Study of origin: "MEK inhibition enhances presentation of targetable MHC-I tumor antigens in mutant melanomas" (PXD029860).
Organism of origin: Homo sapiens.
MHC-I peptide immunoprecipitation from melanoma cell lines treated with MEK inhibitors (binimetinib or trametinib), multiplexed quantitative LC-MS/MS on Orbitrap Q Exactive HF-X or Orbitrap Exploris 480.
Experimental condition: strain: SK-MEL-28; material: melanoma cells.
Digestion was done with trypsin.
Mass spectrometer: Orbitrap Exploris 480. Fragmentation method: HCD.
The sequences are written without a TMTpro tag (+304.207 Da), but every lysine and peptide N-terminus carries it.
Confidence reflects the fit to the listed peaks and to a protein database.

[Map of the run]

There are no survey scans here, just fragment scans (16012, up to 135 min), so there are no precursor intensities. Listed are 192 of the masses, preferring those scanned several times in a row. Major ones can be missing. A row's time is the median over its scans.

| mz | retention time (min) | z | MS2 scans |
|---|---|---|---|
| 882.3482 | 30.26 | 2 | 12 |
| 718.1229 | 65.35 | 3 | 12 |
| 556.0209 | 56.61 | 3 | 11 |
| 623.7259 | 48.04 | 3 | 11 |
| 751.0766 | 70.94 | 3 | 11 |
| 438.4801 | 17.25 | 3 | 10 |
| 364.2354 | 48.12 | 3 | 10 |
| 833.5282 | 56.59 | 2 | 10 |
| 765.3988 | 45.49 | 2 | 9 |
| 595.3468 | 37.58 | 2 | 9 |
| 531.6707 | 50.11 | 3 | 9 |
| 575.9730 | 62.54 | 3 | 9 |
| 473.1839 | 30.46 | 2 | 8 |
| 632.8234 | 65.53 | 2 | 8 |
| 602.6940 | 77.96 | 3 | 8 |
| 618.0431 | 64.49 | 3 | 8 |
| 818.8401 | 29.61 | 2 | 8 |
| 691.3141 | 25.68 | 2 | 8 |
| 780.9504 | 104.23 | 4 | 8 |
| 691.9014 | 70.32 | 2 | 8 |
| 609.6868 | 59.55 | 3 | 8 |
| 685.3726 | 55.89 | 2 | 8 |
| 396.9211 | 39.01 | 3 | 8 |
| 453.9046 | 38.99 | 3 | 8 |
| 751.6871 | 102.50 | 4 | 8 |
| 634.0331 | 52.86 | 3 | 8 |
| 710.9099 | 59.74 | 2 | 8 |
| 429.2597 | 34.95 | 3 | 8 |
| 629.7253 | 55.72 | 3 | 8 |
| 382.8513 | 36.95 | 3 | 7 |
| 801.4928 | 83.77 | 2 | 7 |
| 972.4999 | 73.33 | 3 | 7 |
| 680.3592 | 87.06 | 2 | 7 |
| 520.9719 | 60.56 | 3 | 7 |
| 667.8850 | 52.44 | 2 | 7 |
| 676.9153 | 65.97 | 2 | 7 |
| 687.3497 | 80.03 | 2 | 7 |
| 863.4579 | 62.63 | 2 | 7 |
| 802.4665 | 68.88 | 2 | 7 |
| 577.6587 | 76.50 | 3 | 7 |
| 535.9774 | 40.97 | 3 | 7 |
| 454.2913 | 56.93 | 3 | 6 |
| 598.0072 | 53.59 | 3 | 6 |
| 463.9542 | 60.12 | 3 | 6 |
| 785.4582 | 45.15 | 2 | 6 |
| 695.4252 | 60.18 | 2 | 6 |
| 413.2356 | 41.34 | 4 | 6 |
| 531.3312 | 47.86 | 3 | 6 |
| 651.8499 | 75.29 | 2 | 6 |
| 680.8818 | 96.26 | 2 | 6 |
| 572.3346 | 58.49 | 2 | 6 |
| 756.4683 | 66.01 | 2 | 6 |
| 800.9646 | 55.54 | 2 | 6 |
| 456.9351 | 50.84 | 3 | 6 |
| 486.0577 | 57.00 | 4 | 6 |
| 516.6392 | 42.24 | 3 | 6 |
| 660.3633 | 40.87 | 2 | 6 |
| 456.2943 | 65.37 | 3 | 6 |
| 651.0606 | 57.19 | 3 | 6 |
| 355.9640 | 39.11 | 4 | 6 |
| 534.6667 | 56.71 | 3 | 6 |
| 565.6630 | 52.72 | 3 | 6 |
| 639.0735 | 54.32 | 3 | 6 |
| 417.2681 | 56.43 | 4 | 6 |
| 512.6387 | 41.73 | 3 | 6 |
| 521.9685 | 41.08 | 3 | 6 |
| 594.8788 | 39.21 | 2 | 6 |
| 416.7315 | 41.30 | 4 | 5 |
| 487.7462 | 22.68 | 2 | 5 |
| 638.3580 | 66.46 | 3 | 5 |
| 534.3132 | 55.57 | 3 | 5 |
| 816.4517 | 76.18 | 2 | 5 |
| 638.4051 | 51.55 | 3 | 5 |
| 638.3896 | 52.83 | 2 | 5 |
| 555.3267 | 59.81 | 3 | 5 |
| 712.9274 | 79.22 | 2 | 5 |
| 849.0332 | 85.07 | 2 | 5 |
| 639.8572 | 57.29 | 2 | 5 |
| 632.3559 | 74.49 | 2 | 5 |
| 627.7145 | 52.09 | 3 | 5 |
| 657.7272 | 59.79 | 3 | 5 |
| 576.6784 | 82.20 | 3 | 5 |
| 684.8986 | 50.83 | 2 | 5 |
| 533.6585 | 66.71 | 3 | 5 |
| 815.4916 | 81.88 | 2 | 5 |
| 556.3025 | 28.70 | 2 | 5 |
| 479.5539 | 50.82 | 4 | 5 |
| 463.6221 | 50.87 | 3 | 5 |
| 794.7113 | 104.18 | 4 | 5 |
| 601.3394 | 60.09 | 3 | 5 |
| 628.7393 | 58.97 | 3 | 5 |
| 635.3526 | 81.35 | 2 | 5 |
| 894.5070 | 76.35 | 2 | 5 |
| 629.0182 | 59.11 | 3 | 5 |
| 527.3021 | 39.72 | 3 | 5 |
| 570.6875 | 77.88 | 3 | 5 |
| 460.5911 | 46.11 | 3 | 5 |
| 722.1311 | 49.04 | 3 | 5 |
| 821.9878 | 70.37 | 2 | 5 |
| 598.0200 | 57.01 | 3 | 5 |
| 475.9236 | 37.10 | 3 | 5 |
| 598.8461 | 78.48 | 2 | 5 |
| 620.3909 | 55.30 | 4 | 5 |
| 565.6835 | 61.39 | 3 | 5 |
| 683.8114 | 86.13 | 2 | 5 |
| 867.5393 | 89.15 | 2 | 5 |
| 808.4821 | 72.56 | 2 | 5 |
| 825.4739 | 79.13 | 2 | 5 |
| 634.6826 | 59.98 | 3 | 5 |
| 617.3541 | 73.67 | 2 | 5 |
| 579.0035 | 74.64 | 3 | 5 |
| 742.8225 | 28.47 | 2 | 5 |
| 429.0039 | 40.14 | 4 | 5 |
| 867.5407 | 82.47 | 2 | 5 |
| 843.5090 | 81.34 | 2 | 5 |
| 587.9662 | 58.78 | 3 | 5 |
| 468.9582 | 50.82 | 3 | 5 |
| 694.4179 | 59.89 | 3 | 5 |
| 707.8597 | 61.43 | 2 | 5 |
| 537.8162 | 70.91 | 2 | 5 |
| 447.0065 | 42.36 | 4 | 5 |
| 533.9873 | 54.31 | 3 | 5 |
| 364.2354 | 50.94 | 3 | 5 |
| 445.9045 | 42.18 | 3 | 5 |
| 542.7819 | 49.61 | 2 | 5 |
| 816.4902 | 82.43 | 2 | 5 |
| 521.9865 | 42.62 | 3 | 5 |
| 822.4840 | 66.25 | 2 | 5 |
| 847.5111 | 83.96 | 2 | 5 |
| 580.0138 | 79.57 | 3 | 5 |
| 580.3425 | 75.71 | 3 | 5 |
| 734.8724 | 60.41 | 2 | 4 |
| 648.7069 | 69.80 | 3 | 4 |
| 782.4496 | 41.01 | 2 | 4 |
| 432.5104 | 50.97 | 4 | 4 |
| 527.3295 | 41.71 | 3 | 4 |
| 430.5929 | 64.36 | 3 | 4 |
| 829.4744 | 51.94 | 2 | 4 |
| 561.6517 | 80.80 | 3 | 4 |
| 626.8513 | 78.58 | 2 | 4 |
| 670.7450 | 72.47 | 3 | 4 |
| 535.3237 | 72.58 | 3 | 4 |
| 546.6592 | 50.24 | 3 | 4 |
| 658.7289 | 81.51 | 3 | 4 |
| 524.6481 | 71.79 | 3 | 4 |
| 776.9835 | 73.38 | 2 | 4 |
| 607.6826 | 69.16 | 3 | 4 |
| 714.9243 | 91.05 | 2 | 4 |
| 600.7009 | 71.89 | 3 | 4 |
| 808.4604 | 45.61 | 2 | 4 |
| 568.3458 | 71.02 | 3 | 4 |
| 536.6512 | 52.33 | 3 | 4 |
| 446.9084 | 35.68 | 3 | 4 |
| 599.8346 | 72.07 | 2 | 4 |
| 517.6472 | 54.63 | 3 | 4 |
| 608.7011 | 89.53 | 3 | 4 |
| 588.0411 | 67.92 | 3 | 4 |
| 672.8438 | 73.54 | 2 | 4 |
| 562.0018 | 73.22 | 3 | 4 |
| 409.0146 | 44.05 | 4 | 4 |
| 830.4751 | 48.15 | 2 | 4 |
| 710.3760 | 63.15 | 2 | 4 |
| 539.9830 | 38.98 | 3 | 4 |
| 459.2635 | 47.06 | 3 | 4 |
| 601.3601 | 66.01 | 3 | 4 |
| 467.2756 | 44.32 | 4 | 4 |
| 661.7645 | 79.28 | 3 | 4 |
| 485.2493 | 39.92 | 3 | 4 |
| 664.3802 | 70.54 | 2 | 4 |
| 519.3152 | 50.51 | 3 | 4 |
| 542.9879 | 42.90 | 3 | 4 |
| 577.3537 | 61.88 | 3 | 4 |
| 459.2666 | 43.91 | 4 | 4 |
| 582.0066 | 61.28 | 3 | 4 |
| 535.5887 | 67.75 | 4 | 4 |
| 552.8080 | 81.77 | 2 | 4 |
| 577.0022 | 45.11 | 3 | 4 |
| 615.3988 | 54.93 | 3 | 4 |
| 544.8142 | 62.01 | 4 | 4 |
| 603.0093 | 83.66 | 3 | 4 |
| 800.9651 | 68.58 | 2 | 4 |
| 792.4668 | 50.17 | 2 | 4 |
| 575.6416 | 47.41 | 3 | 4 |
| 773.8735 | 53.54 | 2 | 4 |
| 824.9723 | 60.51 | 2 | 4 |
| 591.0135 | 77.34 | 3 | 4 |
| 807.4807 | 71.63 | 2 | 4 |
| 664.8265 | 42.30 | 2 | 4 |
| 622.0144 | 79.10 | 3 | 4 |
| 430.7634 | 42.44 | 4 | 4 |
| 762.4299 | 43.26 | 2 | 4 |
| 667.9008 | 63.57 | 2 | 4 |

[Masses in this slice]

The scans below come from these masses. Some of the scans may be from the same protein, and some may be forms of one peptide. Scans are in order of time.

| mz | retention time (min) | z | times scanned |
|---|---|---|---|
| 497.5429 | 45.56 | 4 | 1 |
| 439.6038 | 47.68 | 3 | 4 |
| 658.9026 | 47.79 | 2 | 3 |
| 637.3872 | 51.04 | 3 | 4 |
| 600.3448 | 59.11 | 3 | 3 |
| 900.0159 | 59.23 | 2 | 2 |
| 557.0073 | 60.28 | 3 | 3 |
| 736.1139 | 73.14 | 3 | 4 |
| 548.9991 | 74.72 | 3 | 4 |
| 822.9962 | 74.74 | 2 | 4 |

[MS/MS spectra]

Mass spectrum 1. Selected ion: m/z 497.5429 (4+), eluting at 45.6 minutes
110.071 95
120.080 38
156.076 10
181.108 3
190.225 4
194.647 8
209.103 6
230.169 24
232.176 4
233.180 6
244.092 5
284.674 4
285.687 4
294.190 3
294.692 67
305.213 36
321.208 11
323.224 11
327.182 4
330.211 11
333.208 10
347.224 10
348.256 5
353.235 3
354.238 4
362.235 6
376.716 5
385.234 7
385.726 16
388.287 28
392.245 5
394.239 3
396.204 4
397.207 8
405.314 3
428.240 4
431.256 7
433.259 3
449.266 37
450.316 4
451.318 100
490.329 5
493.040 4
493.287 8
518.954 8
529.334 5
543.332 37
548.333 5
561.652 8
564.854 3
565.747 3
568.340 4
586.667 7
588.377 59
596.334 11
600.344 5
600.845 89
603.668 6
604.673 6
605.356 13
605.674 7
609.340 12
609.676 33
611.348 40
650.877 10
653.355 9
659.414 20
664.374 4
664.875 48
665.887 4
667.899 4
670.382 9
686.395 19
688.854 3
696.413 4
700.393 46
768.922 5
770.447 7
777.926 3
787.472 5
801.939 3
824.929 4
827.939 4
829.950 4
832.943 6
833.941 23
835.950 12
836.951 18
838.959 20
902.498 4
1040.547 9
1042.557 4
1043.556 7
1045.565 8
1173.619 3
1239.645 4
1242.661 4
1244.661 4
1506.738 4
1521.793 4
Annotated peaks: 451.318 y1 +K, 588.377 y2 +H, 294.692 y2(2+), 659.414 y3 +A, 330.211 y3(2+), 787.472 y4 +Q, 394.239 y4(2+), 902.498 y5 +D, 667.899 y6(2+) +K, 696.413 y7(2+) +G, 362.235 b1 +G, 449.266 b2 +S, 596.334 b3 +F, 653.355 b4 +G, 543.332 b5(2+) +K, 600.845 b6(2+) +D, 664.875 b7(2+) +Q, 700.393 b8(2+) +A, 768.922 b9(2+) +H, 770.447 y4-17, 385.726 y4-17(2+), 431.256 b2-18, 568.340 a3, 493.040 precursor-18(4+), 493.287 precursor-17(4+), 181.108 int. AH-28, 209.103 int. AH, 244.092 int. DQ, 490.329 int. GK, 548.333 int. KD, 605.356 int. GKD, 110.071 H immonium, 120.080 F immonium, 305.213 whole tag
Proposed peptide: GSFGKDQAHK
Conf.: 99%
From: WD repeat-containing protein 36 (WDR36, Q8NI36)

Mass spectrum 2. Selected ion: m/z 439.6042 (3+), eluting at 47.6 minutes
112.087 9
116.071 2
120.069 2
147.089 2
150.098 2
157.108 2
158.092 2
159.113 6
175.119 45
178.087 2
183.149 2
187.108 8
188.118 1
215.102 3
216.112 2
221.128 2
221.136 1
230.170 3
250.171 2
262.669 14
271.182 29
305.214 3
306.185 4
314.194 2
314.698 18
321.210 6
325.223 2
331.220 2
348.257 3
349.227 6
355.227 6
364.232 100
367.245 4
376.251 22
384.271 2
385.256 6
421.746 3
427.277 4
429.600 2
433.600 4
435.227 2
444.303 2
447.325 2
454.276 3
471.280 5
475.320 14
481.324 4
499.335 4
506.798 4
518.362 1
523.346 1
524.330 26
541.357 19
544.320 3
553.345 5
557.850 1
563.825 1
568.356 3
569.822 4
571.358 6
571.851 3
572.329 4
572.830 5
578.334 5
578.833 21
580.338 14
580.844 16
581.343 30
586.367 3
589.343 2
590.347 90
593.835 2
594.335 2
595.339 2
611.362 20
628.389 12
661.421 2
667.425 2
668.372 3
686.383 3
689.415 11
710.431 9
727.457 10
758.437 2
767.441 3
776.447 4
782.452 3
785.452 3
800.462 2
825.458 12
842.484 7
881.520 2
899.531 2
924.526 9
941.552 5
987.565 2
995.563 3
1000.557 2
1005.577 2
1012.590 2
Annotated peaks: 175.119 y1 +R, 331.220 y2 +R, 444.303 y3 +L, 541.357 y4 +P, 271.182 y4(2+), 628.389 y5 +S, 314.698 y5(2+), 727.457 y6 +V, 364.232 y6(2+), 842.484 y7 +D, 421.746 y7(2+), 941.552 y8 +V, 471.280 y8(2+), 376.251 b1 +A, 475.320 b2 +V, 590.347 b3 +D, 689.415 b4 +V, 776.447 b5 +S, 571.851 b8(2+) +PLR, 157.108 y1-18, 158.092 y1-17, 314.194 y2-17, 427.277 y3-17, 523.346 y4-18, 524.330 y4-17, 262.669 y4-17(2+), 611.362 y5-17, 306.185 y5-17(2+), 710.431 y6-17, 355.227 y6-18(2+), 825.458 y7-17, 924.526 y8-17, 758.437 b5-18, 348.257 a1, 447.325 a2, 661.421 a4, 433.600 precursor-18(3+), 159.113 int. VS-28, 187.108 int. VS, 215.102 int. VD, 367.245 int. PLR, 454.276 int. SPLR, 112.087 R-17 immonium, 305.214 whole tag
Proposed peptide: AVDVSPLRR
Conf.: 99%
From: Small ribosomal subunit protein uS7 (RPS5, P46782)

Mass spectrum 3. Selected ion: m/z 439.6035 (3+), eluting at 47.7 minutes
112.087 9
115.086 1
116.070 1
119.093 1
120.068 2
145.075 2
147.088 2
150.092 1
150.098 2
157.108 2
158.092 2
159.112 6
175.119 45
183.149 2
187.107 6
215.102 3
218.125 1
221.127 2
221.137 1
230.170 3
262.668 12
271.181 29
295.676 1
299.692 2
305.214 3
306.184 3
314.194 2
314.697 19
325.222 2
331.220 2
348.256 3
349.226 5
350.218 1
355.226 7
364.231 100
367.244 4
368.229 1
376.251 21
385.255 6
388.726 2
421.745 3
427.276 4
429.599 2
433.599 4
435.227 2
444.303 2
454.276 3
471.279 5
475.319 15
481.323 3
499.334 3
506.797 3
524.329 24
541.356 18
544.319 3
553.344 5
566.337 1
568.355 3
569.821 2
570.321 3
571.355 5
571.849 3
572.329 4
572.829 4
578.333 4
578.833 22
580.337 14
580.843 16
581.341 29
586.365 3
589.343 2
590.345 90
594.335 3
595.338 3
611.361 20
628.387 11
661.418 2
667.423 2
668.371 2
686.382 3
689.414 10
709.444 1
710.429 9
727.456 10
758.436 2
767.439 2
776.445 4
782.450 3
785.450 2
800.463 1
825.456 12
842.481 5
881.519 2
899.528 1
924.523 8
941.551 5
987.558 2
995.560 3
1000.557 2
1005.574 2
Same precursor as scan 2 and at about the same time. The peaks in common include scan 2's y5, y5(2+), y6, y6(2+), y7, y7(2+), y8 and y8(2+).
Annotated peaks: 175.119 y1 +R, 331.220 y2 +R, 444.303 y3 +L, 541.356 y4 +P, 271.181 y4(2+), 628.387 y5 +S, 314.697 y5(2+), 727.456 y6 +V, 364.231 y6(2+), 842.481 y7 +D, 421.745 y7(2+), 941.551 y8 +V, 471.279 y8(2+), 376.251 b1 +A, 475.319 b2 +V, 590.345 b3 +D, 689.414 b4 +V, 776.445 b5 +S, 571.849 b8(2+) +PLR, 157.108 y1-18, 158.092 y1-17, 314.194 y2-17, 427.276 y3-17, 524.329 y4-17, 262.668 y4-17(2+), 611.361 y5-17, 306.184 y5-17(2+), 709.444 y6-18, 710.429 y6-17, 355.226 y6-18(2+), 825.456 y7-17, 924.523 y8-17, 572.329 b3-18, 758.436 b5-18, 348.256 a1, 661.418 a4, 433.599 precursor-18(3+), 159.112 int. VS-28, 187.107 int. VS, 215.102 int. VD, 367.244 int. PLR, 454.276 int. SPLR, 112.087 R-17 immonium, 305.214 whole tag
Proposed peptide: AVDVSPLRR
Conf.: 99%
From: Small ribosomal subunit protein uS7 (RPS5, P46782)

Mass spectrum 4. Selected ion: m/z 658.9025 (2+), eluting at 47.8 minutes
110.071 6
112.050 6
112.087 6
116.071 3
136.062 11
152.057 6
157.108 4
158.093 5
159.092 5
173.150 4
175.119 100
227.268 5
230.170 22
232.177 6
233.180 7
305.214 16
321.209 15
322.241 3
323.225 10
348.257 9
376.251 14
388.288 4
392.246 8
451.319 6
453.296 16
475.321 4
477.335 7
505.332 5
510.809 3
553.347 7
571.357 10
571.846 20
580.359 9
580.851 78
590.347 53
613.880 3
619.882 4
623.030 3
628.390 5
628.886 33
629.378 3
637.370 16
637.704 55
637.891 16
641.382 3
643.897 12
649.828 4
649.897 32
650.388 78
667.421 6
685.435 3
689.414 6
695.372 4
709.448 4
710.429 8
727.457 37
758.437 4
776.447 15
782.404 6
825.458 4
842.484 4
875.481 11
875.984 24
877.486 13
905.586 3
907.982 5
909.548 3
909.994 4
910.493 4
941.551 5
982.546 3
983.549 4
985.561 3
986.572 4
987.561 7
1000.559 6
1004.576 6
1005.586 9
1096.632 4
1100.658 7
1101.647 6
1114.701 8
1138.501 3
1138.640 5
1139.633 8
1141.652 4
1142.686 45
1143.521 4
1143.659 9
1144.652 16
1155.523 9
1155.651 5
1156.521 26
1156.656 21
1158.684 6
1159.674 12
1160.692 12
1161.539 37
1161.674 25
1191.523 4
Same neutral mass as scan 2, in a different charge state and at about the same time. The peaks in common include scan 2's b4, b5, b8(2+), y1, y5, y6, y7 and y8.
Annotated peaks: 175.119 y1 +R, 628.390 y5, 727.457 y6 +V, 842.484 y7 +D, 941.551 y8 +V, 376.251 b1 +A, 475.321 b2 +V, 590.347 b3 +D, 689.414 b4 +V, 776.447 b5 +S, 1142.686 b8 +PLR, 571.846 b8(2+), 157.108 y1-18, 158.093 y1-17, 709.448 y6-18, 710.429 y6-17, 825.458 y7-17, 758.437 b5-18, 348.257 a1, 649.897 precursor-18(2+), 650.388 precursor-17(2+), 112.087 R-17 immonium, 305.214 whole tag
Proposed peptide: AVDVSPLRR
Conf.: 99%
From: Small ribosomal subunit protein uS7 (RPS5, P46782)

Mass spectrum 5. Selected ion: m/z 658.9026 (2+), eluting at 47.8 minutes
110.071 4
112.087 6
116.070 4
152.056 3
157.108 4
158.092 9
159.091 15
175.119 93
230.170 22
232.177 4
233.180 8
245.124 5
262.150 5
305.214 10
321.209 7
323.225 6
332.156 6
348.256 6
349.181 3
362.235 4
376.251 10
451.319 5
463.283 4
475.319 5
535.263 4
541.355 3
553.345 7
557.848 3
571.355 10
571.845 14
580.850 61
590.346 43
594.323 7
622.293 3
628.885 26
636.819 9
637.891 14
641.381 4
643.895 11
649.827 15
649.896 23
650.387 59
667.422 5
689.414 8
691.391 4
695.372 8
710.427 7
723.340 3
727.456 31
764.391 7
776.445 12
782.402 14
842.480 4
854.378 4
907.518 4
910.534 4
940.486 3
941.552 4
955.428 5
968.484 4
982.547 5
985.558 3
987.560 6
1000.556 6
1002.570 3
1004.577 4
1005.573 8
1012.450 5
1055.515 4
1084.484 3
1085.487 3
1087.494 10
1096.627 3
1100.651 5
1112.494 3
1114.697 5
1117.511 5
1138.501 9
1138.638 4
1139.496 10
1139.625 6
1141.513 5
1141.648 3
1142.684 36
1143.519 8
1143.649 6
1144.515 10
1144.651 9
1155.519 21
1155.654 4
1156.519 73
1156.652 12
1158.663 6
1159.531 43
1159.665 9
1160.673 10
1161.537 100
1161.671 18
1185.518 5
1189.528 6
The same neutral mass as scan 2, in a different charge state and at about the same time. Recurring here: that scan's b4, b5, b8(2+), y1, y4, y6, y7 and y8.
Annotated peaks: 175.119 y1 +R, 541.355 y4 +PLR, 727.456 y6 +VS, 842.480 y7 +D, 941.552 y8 +V, 376.251 b1 +A, 475.319 b2 +V, 590.346 b3 +D, 689.414 b4 +V, 776.445 b5 +S, 1142.684 b8 +PLR, 571.845 b8(2+), 157.108 y1-18, 158.092 y1-17, 710.427 y6-17, 348.256 a1, 649.896 precursor-18(2+), 650.387 precursor-17(2+), 112.087 R-17 immonium, 305.214 whole tag
Proposed peptide: AVDVSPLRR
Conf.: 98%
From: Small ribosomal subunit protein uS7 (RPS5, P46782)

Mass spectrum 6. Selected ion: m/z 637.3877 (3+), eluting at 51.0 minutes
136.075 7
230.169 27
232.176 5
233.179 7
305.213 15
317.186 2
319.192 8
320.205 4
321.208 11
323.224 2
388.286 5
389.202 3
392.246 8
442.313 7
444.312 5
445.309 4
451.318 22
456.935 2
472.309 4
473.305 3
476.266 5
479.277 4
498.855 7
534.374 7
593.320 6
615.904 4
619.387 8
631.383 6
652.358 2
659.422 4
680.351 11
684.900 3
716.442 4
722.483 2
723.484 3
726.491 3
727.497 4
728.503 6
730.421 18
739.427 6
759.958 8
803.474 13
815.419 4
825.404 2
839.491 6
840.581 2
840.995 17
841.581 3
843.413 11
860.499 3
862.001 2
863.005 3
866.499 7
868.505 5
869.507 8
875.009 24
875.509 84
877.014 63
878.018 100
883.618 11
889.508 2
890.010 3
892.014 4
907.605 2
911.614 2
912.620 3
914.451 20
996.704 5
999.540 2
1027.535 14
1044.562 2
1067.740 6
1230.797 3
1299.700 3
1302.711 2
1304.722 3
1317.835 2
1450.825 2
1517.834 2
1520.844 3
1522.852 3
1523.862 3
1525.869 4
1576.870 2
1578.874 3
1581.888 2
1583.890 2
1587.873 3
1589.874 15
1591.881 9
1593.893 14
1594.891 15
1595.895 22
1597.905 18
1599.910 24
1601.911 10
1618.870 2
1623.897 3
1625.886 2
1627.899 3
Annotated peaks: 451.318 y1 +K, 883.618 y2 +K, 442.313 y2(2+), 996.704 y3 +I, 498.855 y3(2+), 1067.740 y4 +A, 534.374 y4(2+), 1230.797 y5 +Y, 615.904 y5(2+), 1317.835 y6 +S, 659.422 y6(2+), 716.442 y7(2+) +N, 759.958 y8(2+) +S, 392.246 b1 +S, 479.277 b2 +S, 593.320 b3 +N, 680.351 b4 +S, 843.413 b5 +Y, 914.451 b6 +A, 1027.535 b7 +I, 730.421 b8(2+) +K, 825.404 b5-18, 652.358 a4, 815.419 a5, 999.540 a7, 631.383 precursor-18(3+), 136.075 Y immonium, 305.213 whole tag
Proposed peptide: SSNSYAIKK
Conf.: 99%
From: Small ribosomal subunit protein uS7 (RPS5, P46782)

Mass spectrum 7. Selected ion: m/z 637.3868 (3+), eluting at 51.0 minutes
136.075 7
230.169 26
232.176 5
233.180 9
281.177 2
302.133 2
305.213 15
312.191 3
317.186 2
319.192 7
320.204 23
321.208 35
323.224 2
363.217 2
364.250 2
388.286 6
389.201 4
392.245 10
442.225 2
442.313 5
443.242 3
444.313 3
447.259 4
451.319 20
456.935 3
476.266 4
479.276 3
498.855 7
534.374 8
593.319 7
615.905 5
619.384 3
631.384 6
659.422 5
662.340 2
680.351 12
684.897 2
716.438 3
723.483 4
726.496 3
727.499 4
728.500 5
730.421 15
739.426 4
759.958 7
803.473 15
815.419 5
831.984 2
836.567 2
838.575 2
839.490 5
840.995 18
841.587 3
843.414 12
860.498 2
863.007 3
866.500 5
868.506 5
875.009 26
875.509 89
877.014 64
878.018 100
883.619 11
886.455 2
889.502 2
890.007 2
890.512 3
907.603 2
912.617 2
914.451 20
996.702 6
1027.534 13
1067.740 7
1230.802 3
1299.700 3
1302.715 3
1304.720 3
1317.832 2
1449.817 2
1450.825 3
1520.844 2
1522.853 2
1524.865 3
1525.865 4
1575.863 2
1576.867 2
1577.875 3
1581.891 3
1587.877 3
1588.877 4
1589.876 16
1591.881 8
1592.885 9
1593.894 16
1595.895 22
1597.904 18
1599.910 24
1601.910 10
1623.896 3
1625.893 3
The same precursor as scan 6 and at about the same time. Shared peaks include scan 6's y4, y4(2+), y5, y5(2+), y6, y6(2+), y7(2+) and y8(2+).
Annotated peaks: 451.319 y1 +K, 883.619 y2 +K, 442.313 y2(2+), 996.702 y3 +I, 498.855 y3(2+), 1067.740 y4 +A, 534.374 y4(2+), 1230.802 y5 +Y, 615.905 y5(2+), 1317.832 y6 +S, 659.422 y6(2+), 716.438 y7(2+) +N, 759.958 y8(2+) +S, 392.245 b1 +S, 479.276 b2 +S, 593.319 b3 +N, 680.351 b4 +S, 843.414 b5 +Y, 914.451 b6 +A, 1027.534 b7 +I, 730.421 b8(2+) +K, 662.340 b4-18, 364.250 a1, 815.419 a5, 886.455 a6, 631.384 precursor-18(3+), 136.075 Y immonium, 305.213 whole tag
Proposed peptide: SSNSYAIKK
Conf.: 99%
From: Small ribosomal subunit protein uS7 (RPS5, P46782)

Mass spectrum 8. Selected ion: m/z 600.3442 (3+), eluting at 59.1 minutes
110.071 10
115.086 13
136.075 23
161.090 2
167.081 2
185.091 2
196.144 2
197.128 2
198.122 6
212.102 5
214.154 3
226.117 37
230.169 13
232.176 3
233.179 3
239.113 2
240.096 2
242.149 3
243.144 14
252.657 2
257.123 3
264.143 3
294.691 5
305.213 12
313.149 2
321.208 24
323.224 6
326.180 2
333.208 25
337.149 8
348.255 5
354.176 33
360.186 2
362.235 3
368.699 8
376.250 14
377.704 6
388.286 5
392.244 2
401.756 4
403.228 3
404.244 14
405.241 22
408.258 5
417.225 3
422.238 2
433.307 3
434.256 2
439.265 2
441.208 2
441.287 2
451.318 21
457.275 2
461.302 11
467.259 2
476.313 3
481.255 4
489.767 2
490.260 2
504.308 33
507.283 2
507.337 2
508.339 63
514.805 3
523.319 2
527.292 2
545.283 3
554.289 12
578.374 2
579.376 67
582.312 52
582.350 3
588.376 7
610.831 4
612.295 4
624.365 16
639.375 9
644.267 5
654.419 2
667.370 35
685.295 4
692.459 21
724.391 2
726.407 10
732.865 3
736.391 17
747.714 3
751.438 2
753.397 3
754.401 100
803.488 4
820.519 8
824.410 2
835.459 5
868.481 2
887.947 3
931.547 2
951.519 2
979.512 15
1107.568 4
Annotated peaks: 451.318 y1 +K, 508.339 y2 +G, 579.376 y3 +A, 692.459 y4 +L, 820.519 y5 +Q, 523.319 y7(2+) +PQ, 376.250 b1 +A, 504.308 b2 +Q, 667.370 b3 +Y, 754.401 b4 +S, 979.512 b6 +PQ, 1107.568 b7 +Q, 433.307 y1-18, 803.488 y5-17, 931.547 y6-17, 514.805 y7-17(2+), 736.391 b4-18, 348.255 a1, 476.313 a2, 639.375 a3, 726.407 a4, 951.519 a6, 167.081 int. SP-18, 185.091 int. SP, 198.122 int. PQ-28, 214.154 int. QL-28, 226.117 int. PQ, 242.149 int. QL, 257.123 int. QQ, 313.149 int. SPQ, 354.176 int. PQQ, 441.208 int. SPQQ, 467.259 int. PQQL, 136.075 Y immonium, 305.213 whole tag
Proposed peptide: AQYSPQQLAGK
Conf.: 90%
From: Hydroxymethylglutaryl-CoA synthase, cytoplasmic (HMGCS1, Q01581)

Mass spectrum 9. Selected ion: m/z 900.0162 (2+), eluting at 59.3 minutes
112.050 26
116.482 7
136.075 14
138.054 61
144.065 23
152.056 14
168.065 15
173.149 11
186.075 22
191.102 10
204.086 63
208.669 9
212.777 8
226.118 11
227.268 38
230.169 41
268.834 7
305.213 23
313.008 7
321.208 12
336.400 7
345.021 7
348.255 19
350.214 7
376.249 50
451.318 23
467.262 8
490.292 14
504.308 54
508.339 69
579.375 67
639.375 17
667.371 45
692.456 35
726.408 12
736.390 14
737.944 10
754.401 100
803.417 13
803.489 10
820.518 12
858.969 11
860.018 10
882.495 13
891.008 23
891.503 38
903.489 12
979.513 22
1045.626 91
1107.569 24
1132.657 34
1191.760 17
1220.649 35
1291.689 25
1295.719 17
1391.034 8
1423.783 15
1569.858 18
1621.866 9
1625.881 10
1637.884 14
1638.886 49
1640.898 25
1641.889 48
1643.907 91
The same neutral mass as scan 8, at another charge and at about the same time. The peaks in common include scan 8's b4, b6, b7, y1, y2, y3, y4 and y5.
Annotated peaks: 451.318 y1 +K, 508.339 y2 +G, 579.375 y3 +A, 692.456 y4 +L, 820.518 y5 +Q, 1045.626 y7 +PQ, 1132.657 y8 +S, 1295.719 y9 +Y, 1423.783 y10 +Q, 376.249 b1 +A, 504.308 b2 +Q, 667.371 b3 +Y, 754.401 b4 +S, 979.513 b6 +PQ, 1107.569 b7 +Q, 1220.649 b8 +L, 1291.689 b9 +A, 803.489 y5-17, 736.390 b4-18, 348.255 a1, 639.375 a3, 726.408 a4, 891.008 precursor-18(2+), 891.503 precursor-17(2+), 226.118 int. PQ, 467.262 int. PQQL, 136.075 Y immonium, 305.213 whole tag
Proposed peptide: AQYSPQQLAGK
Conf.: 99%
From: Hydroxymethylglutaryl-CoA synthase, cytoplasmic (HMGCS1, Q01581)

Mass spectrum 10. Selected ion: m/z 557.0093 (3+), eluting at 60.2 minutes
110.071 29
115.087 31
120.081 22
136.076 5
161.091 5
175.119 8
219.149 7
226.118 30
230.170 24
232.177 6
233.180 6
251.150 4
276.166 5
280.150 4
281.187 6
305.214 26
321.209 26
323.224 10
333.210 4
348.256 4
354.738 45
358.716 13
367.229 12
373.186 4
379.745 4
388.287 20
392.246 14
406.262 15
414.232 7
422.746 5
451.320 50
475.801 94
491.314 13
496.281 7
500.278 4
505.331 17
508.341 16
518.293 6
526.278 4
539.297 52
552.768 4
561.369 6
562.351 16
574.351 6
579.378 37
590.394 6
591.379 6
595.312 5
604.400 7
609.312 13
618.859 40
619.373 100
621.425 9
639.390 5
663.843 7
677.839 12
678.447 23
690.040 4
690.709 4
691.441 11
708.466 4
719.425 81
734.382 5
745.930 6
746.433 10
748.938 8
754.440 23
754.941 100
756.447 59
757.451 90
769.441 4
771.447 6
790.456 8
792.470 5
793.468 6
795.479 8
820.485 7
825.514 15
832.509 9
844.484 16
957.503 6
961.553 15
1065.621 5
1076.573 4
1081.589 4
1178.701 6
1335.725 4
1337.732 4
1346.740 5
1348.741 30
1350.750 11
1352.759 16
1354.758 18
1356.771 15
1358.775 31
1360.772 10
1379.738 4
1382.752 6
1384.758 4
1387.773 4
Annotated peaks: 451.320 y1 +K, 708.466 y3 +TR, 354.738 y3(2+), 475.801 y5(2+) +IE, 1065.621 y6 +D, 1178.701 y7 +L, 639.390 y8(2+) +V, 392.246 b1 +S, 491.314 b2 +V, 604.400 b3 +L, 719.425 b4 +D, 832.509 b5 +I, 961.553 b6 +E, 590.394 y2-17, 691.441 y3-17, 820.485 y4-17, 305.214 whole tag
Proposed peptide: SVLDIETRK
Conf.: 99%
From: WD repeat-containing protein 36 (WDR36, Q8NI36)

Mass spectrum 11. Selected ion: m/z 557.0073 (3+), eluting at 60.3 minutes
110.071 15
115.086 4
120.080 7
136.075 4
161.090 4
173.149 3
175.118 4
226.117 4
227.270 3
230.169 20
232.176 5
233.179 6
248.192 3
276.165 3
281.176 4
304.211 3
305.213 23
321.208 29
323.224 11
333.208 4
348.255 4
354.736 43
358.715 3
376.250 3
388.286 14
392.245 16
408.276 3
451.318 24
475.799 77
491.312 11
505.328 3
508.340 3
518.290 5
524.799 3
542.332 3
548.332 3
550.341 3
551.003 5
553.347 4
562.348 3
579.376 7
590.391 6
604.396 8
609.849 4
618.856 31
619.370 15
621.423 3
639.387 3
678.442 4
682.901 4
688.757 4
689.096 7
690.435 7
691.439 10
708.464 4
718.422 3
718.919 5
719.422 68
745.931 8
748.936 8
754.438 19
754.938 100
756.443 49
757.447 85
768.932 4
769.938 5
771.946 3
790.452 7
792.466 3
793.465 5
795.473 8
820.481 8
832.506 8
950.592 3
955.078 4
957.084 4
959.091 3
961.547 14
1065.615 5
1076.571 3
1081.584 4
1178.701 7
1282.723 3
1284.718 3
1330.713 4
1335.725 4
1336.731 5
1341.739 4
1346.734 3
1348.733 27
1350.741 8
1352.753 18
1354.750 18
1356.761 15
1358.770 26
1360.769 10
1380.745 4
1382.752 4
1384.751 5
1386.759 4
Same precursor as scan 10 and at about the same time. The peaks in common include scan 10's b6, y1, y3, y3(2+), y5(2+), y6, y7 and y8(2+).
Annotated peaks: 451.318 y1 +K, 304.211 y2(2+) +R, 708.464 y3 +T, 354.736 y3(2+), 950.592 y5 +IE, 475.799 y5(2+), 1065.615 y6 +D, 1178.701 y7 +L, 639.387 y8(2+) +V, 392.245 b1 +S, 491.312 b2 +V, 604.396 b3 +L, 719.422 b4 +D, 832.506 b5 +I, 961.547 b6 +E, 609.849 b8(2+) +TR, 590.391 y2-17, 691.439 y3-17, 820.481 y4-17, 524.799 y6-17(2+), 551.003 precursor-18(3+), 305.213 whole tag
Proposed peptide: SVLDIETRK
Conf.: 99%
From: WD repeat-containing protein 36 (WDR36, Q8NI36)

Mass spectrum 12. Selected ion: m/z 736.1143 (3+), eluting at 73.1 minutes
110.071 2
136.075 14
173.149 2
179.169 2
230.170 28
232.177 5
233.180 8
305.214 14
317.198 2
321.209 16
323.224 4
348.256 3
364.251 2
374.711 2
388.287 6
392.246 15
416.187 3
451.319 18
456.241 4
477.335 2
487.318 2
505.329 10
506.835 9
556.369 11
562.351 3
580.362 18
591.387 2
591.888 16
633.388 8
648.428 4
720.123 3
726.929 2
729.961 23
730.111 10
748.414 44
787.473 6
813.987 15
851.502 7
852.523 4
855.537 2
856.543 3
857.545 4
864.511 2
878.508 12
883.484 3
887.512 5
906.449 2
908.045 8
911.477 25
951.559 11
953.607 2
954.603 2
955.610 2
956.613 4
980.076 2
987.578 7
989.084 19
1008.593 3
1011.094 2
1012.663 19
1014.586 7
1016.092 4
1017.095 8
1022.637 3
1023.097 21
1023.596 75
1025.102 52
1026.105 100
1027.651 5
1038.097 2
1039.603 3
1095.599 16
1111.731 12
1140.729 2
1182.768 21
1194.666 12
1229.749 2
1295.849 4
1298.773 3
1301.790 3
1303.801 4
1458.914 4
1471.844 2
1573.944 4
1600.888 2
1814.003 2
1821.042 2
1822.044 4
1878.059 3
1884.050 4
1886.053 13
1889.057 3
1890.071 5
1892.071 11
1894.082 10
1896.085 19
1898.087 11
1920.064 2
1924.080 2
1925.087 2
Annotated peaks: 451.319 y1 +K, 580.362 y2 +E, 1012.663 y3 +K, 506.835 y3(2+), 1111.731 y4 +V, 556.369 y4(2+), 1182.768 y5 +A, 591.888 y5(2+), 1295.849 y6 +I, 648.428 y6(2+), 1458.914 y7 +Y, 729.961 y7(2+), 1573.944 y8 +D, 787.473 y8(2+), 851.502 y9(2+) +Q, 908.045 y10(2+) +L, 392.246 b1 +S, 505.329 b2 +L, 633.388 b3 +Q, 748.414 b4 +D, 911.477 b5 +Y, 1095.599 b7 +IA, 1194.666 b8 +V, 813.987 b9(2+) +K, 878.508 b10(2+) +E, 562.351 y2-18, 487.318 b2-18, 364.251 a1, 477.335 a2, 883.484 a5, 730.111 precursor-18(3+), 136.075 Y immonium, 305.214 whole tag
Proposed peptide: SLQDYIAVKEK
Conf.: 99%
From: Small ribosomal subunit protein uS7 (RPS5, P46782)

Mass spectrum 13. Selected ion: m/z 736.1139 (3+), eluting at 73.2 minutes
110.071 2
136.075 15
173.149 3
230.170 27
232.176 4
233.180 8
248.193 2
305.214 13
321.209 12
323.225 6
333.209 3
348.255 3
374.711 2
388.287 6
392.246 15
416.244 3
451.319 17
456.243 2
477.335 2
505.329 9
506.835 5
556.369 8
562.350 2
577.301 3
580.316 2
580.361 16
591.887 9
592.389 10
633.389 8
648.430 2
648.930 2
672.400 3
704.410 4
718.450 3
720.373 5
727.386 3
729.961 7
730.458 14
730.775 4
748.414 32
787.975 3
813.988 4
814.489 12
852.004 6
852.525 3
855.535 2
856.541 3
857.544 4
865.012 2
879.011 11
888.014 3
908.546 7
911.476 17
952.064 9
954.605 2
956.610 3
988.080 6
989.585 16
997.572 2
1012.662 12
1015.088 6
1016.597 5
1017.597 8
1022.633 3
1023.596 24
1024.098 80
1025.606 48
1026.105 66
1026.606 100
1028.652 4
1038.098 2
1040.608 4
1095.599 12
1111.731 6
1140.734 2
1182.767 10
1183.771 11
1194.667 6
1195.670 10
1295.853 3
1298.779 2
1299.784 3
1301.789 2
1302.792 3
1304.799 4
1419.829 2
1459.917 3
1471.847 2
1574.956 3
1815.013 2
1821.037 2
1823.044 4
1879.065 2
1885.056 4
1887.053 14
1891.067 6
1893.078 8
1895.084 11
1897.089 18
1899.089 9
The same precursor as scan 12 and at about the same time. Shared peaks include that scan's y3(2+), y4, y4(2+), y5, y5(2+), y6, y6(2+) and y7(2+).
Annotated peaks: 451.319 y1 +K, 580.361 y2 +E, 1012.662 y3 +K, 506.835 y3(2+), 1111.731 y4 +V, 556.369 y4(2+), 1182.767 y5 +A, 591.887 y5(2+), 1295.853 y6 +I, 648.430 y6(2+), 729.961 y7(2+) +Y, 392.246 b1 +S, 505.329 b2 +L, 633.389 b3 +Q, 748.414 b4 +D, 911.476 b5 +Y, 1095.599 b7 +IA, 1194.667 b8 +V, 813.988 b9(2+) +K, 562.350 y2-18, 477.335 a2, 136.075 Y immonium, 305.214 whole tag, 592.389 y5(2+)+i, 648.930 y6(2+)+i, 1183.771 y5+i
Proposed peptide: SLQDYIAVKEK
Conf.: 99%
From: Small ribosomal subunit protein uS7 (RPS5, P46782)

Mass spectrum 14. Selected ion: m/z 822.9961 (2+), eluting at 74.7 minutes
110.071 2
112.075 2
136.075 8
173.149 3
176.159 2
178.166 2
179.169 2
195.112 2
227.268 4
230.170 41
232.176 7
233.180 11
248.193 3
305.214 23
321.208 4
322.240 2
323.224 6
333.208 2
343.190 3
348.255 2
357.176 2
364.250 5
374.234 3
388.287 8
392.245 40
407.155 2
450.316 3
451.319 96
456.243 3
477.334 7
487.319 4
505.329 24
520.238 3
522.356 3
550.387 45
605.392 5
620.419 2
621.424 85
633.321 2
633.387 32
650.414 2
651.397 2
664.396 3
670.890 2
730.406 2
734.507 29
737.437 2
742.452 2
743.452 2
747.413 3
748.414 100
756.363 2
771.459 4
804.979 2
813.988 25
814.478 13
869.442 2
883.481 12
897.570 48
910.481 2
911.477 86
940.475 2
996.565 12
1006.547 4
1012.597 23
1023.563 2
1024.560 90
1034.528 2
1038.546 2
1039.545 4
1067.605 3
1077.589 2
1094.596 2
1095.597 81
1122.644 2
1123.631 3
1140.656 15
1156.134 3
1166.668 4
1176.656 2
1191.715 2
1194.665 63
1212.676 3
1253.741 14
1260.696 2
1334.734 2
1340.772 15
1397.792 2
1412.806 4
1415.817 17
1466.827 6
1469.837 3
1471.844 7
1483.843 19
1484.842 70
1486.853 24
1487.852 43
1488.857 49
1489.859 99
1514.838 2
Compared with scan 13, the neutral mass is about 561.34 Da lighter. Shared peaks include that scan's b1, b2, b3, b4, b5, b7, b8 and y1. Moved by the same mass: scan 13's y4 to 550.387 (y2 here), y5 to 621.424 (y3 here), y6 to 734.507 (y4 here).
Annotated peaks: 451.319 y1 +K, 550.387 y2 +V, 621.424 y3 +A, 734.507 y4 +I, 897.570 y5 +Y, 1012.597 y6 +D, 1140.656 y7 +Q, 1253.741 y8 +L, 392.245 b1 +S, 505.329 b2 +L, 633.387 b3 +Q, 748.414 b4 +D, 911.477 b5 +Y, 1024.560 b6 +I, 1095.597 b7 +A, 1194.665 b8 +V, 1122.644 y7-18, 1123.631 y7-17, 487.319 b2-18, 730.406 b4-18, 1006.547 b6-18, 1077.589 b7-18, 1176.656 b8-18, 364.250 a1, 477.334 a2, 605.392 a3, 883.481 a5, 996.565 a6, 1067.605 a7, 1166.668 a8, 813.988 precursor-18(2+), 814.478 precursor-17(2+), 357.176 int. LQD, 407.155 int. QDY, 520.238 int. LQDY, 136.075 Y immonium, 305.214 whole tag
Proposed peptide: SLQDYIAVK
Conf.: 99%
From: Small ribosomal subunit protein uS7 (RPS5, P46782)

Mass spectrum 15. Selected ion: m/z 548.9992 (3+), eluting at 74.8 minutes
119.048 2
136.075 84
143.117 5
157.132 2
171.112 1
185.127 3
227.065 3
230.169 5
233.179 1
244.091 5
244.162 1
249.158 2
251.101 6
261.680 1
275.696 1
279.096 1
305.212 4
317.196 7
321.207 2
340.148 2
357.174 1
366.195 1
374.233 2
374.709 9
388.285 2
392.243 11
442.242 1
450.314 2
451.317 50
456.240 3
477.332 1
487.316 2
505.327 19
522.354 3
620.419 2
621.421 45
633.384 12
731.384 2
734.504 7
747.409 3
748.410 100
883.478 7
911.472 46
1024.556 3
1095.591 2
Same neutral mass as scan 14, at another charge and at about the same time. Shared peaks include that scan's b3, b4, b5, b6, b7, y1, y3 and y4.
Annotated peaks: 451.317 y1 +K, 275.696 y2(2+) +V, 621.421 y3 +A, 734.504 y4 +I, 392.243 b1 +S, 505.327 b2 +L, 633.384 b3 +Q, 748.410 b4 +D, 911.472 b5 +Y, 1024.556 b6 +I, 1095.591 b7 +A, 487.316 b2-18, 731.384 b4-17, 477.332 a2, 883.478 a5, 143.117 int. AV-28, 157.132 int. IA-28, 171.112 int. AV, 185.127 int. IA, 244.091 int. QD, 251.101 int. DY-28, 279.096 int. DY, 357.174 int. LQD, 136.075 Y immonium, 305.212 whole tag
Proposed peptide: SLQDYIAVK
Conf.: 99%
From: Small ribosomal subunit protein uS7 (RPS5, P46782)

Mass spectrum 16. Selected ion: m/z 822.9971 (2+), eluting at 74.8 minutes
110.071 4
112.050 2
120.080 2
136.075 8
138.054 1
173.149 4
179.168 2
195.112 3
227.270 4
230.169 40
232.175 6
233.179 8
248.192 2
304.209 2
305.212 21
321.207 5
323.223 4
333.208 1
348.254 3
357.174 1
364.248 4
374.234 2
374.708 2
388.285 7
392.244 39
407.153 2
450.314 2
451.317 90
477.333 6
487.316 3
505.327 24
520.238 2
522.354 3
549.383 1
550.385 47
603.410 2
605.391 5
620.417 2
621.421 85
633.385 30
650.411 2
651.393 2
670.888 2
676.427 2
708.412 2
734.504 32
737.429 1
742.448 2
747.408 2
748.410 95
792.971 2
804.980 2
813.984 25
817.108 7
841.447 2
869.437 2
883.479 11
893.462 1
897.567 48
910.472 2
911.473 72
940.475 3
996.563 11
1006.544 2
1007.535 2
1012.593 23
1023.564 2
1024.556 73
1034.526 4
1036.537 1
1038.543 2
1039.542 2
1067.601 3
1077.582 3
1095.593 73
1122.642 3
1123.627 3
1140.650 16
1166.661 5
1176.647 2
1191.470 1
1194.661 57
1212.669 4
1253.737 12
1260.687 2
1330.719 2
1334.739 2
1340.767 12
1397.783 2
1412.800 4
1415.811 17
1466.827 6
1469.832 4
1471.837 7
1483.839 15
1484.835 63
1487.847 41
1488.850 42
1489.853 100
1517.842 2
Same precursor as scan 14 and at about the same time. Shared peaks include that scan's y1, y2, y3, y4, y5, y6, y7 and y8.
Annotated peaks: 451.317 y1 +K, 550.385 y2 +V, 621.421 y3 +A, 734.504 y4 +I, 897.567 y5 +Y, 1012.593 y6 +D, 1140.650 y7 +Q, 1253.737 y8 +L, 392.244 b1 +S, 505.327 b2 +L, 633.385 b3 +Q, 748.410 b4 +D, 911.473 b5 +Y, 1024.556 b6 +I, 1095.593 b7 +A, 1194.661 b8 +V, 603.410 y3-18, 1122.642 y7-18, 1123.627 y7-17, 487.316 b2-18, 893.462 b5-18, 1006.544 b6-18, 1007.535 b6-17, 1077.582 b7-18, 1176.647 b8-18, 364.248 a1, 477.333 a2, 605.391 a3, 883.479 a5, 996.563 a6, 1067.601 a7, 1166.661 a8, 813.984 precursor-18(2+), 357.174 int. LQD, 407.153 int. QDY, 520.238 int. LQDY, 136.075 Y immonium, 305.212 whole tag
Proposed peptide: SLQDYIAVK
Conf.: 99%
From: Small ribosomal subunit protein uS7 (RPS5, P46782)

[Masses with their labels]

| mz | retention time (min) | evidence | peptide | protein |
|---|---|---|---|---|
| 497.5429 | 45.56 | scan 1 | GSFGKDQAHK | WDR36 |
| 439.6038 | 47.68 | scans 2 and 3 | AVDVSPLRR | RPS5 |
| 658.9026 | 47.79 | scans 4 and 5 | AVDVSPLRR | RPS5 |
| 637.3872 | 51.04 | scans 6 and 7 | SSNSYAIKK | RPS5 |
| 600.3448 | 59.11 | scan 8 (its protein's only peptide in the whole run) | AQYSPQQLAGK | HMGCS1 (rests on one peptide) |
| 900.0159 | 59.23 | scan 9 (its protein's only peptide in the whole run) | AQYSPQQLAGK | HMGCS1 (rests on one peptide) |
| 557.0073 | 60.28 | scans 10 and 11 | SVLDIETRK | WDR36 |
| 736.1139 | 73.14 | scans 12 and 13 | SLQDYIAVKEK | RPS5 |
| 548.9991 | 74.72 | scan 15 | SLQDYIAVK | RPS5 |
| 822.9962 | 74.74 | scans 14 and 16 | SLQDYIAVK | RPS5 |

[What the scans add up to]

- Scans 1, 10 and 11: 2 peptides of WD repeat-containing protein 36 (WDR36, Q8NI36). These scans cover residues 474-483 and 549-557 of its 895 residues.
- Scans 2, 3, 4, 5, 6, 7, 12, 13, 14, 15 and 16: 4 peptides of Small ribosomal subunit protein uS7 (RPS5, P46782). These scans cover residues 34-44, 138-146 and 184-192 of its 204 residues.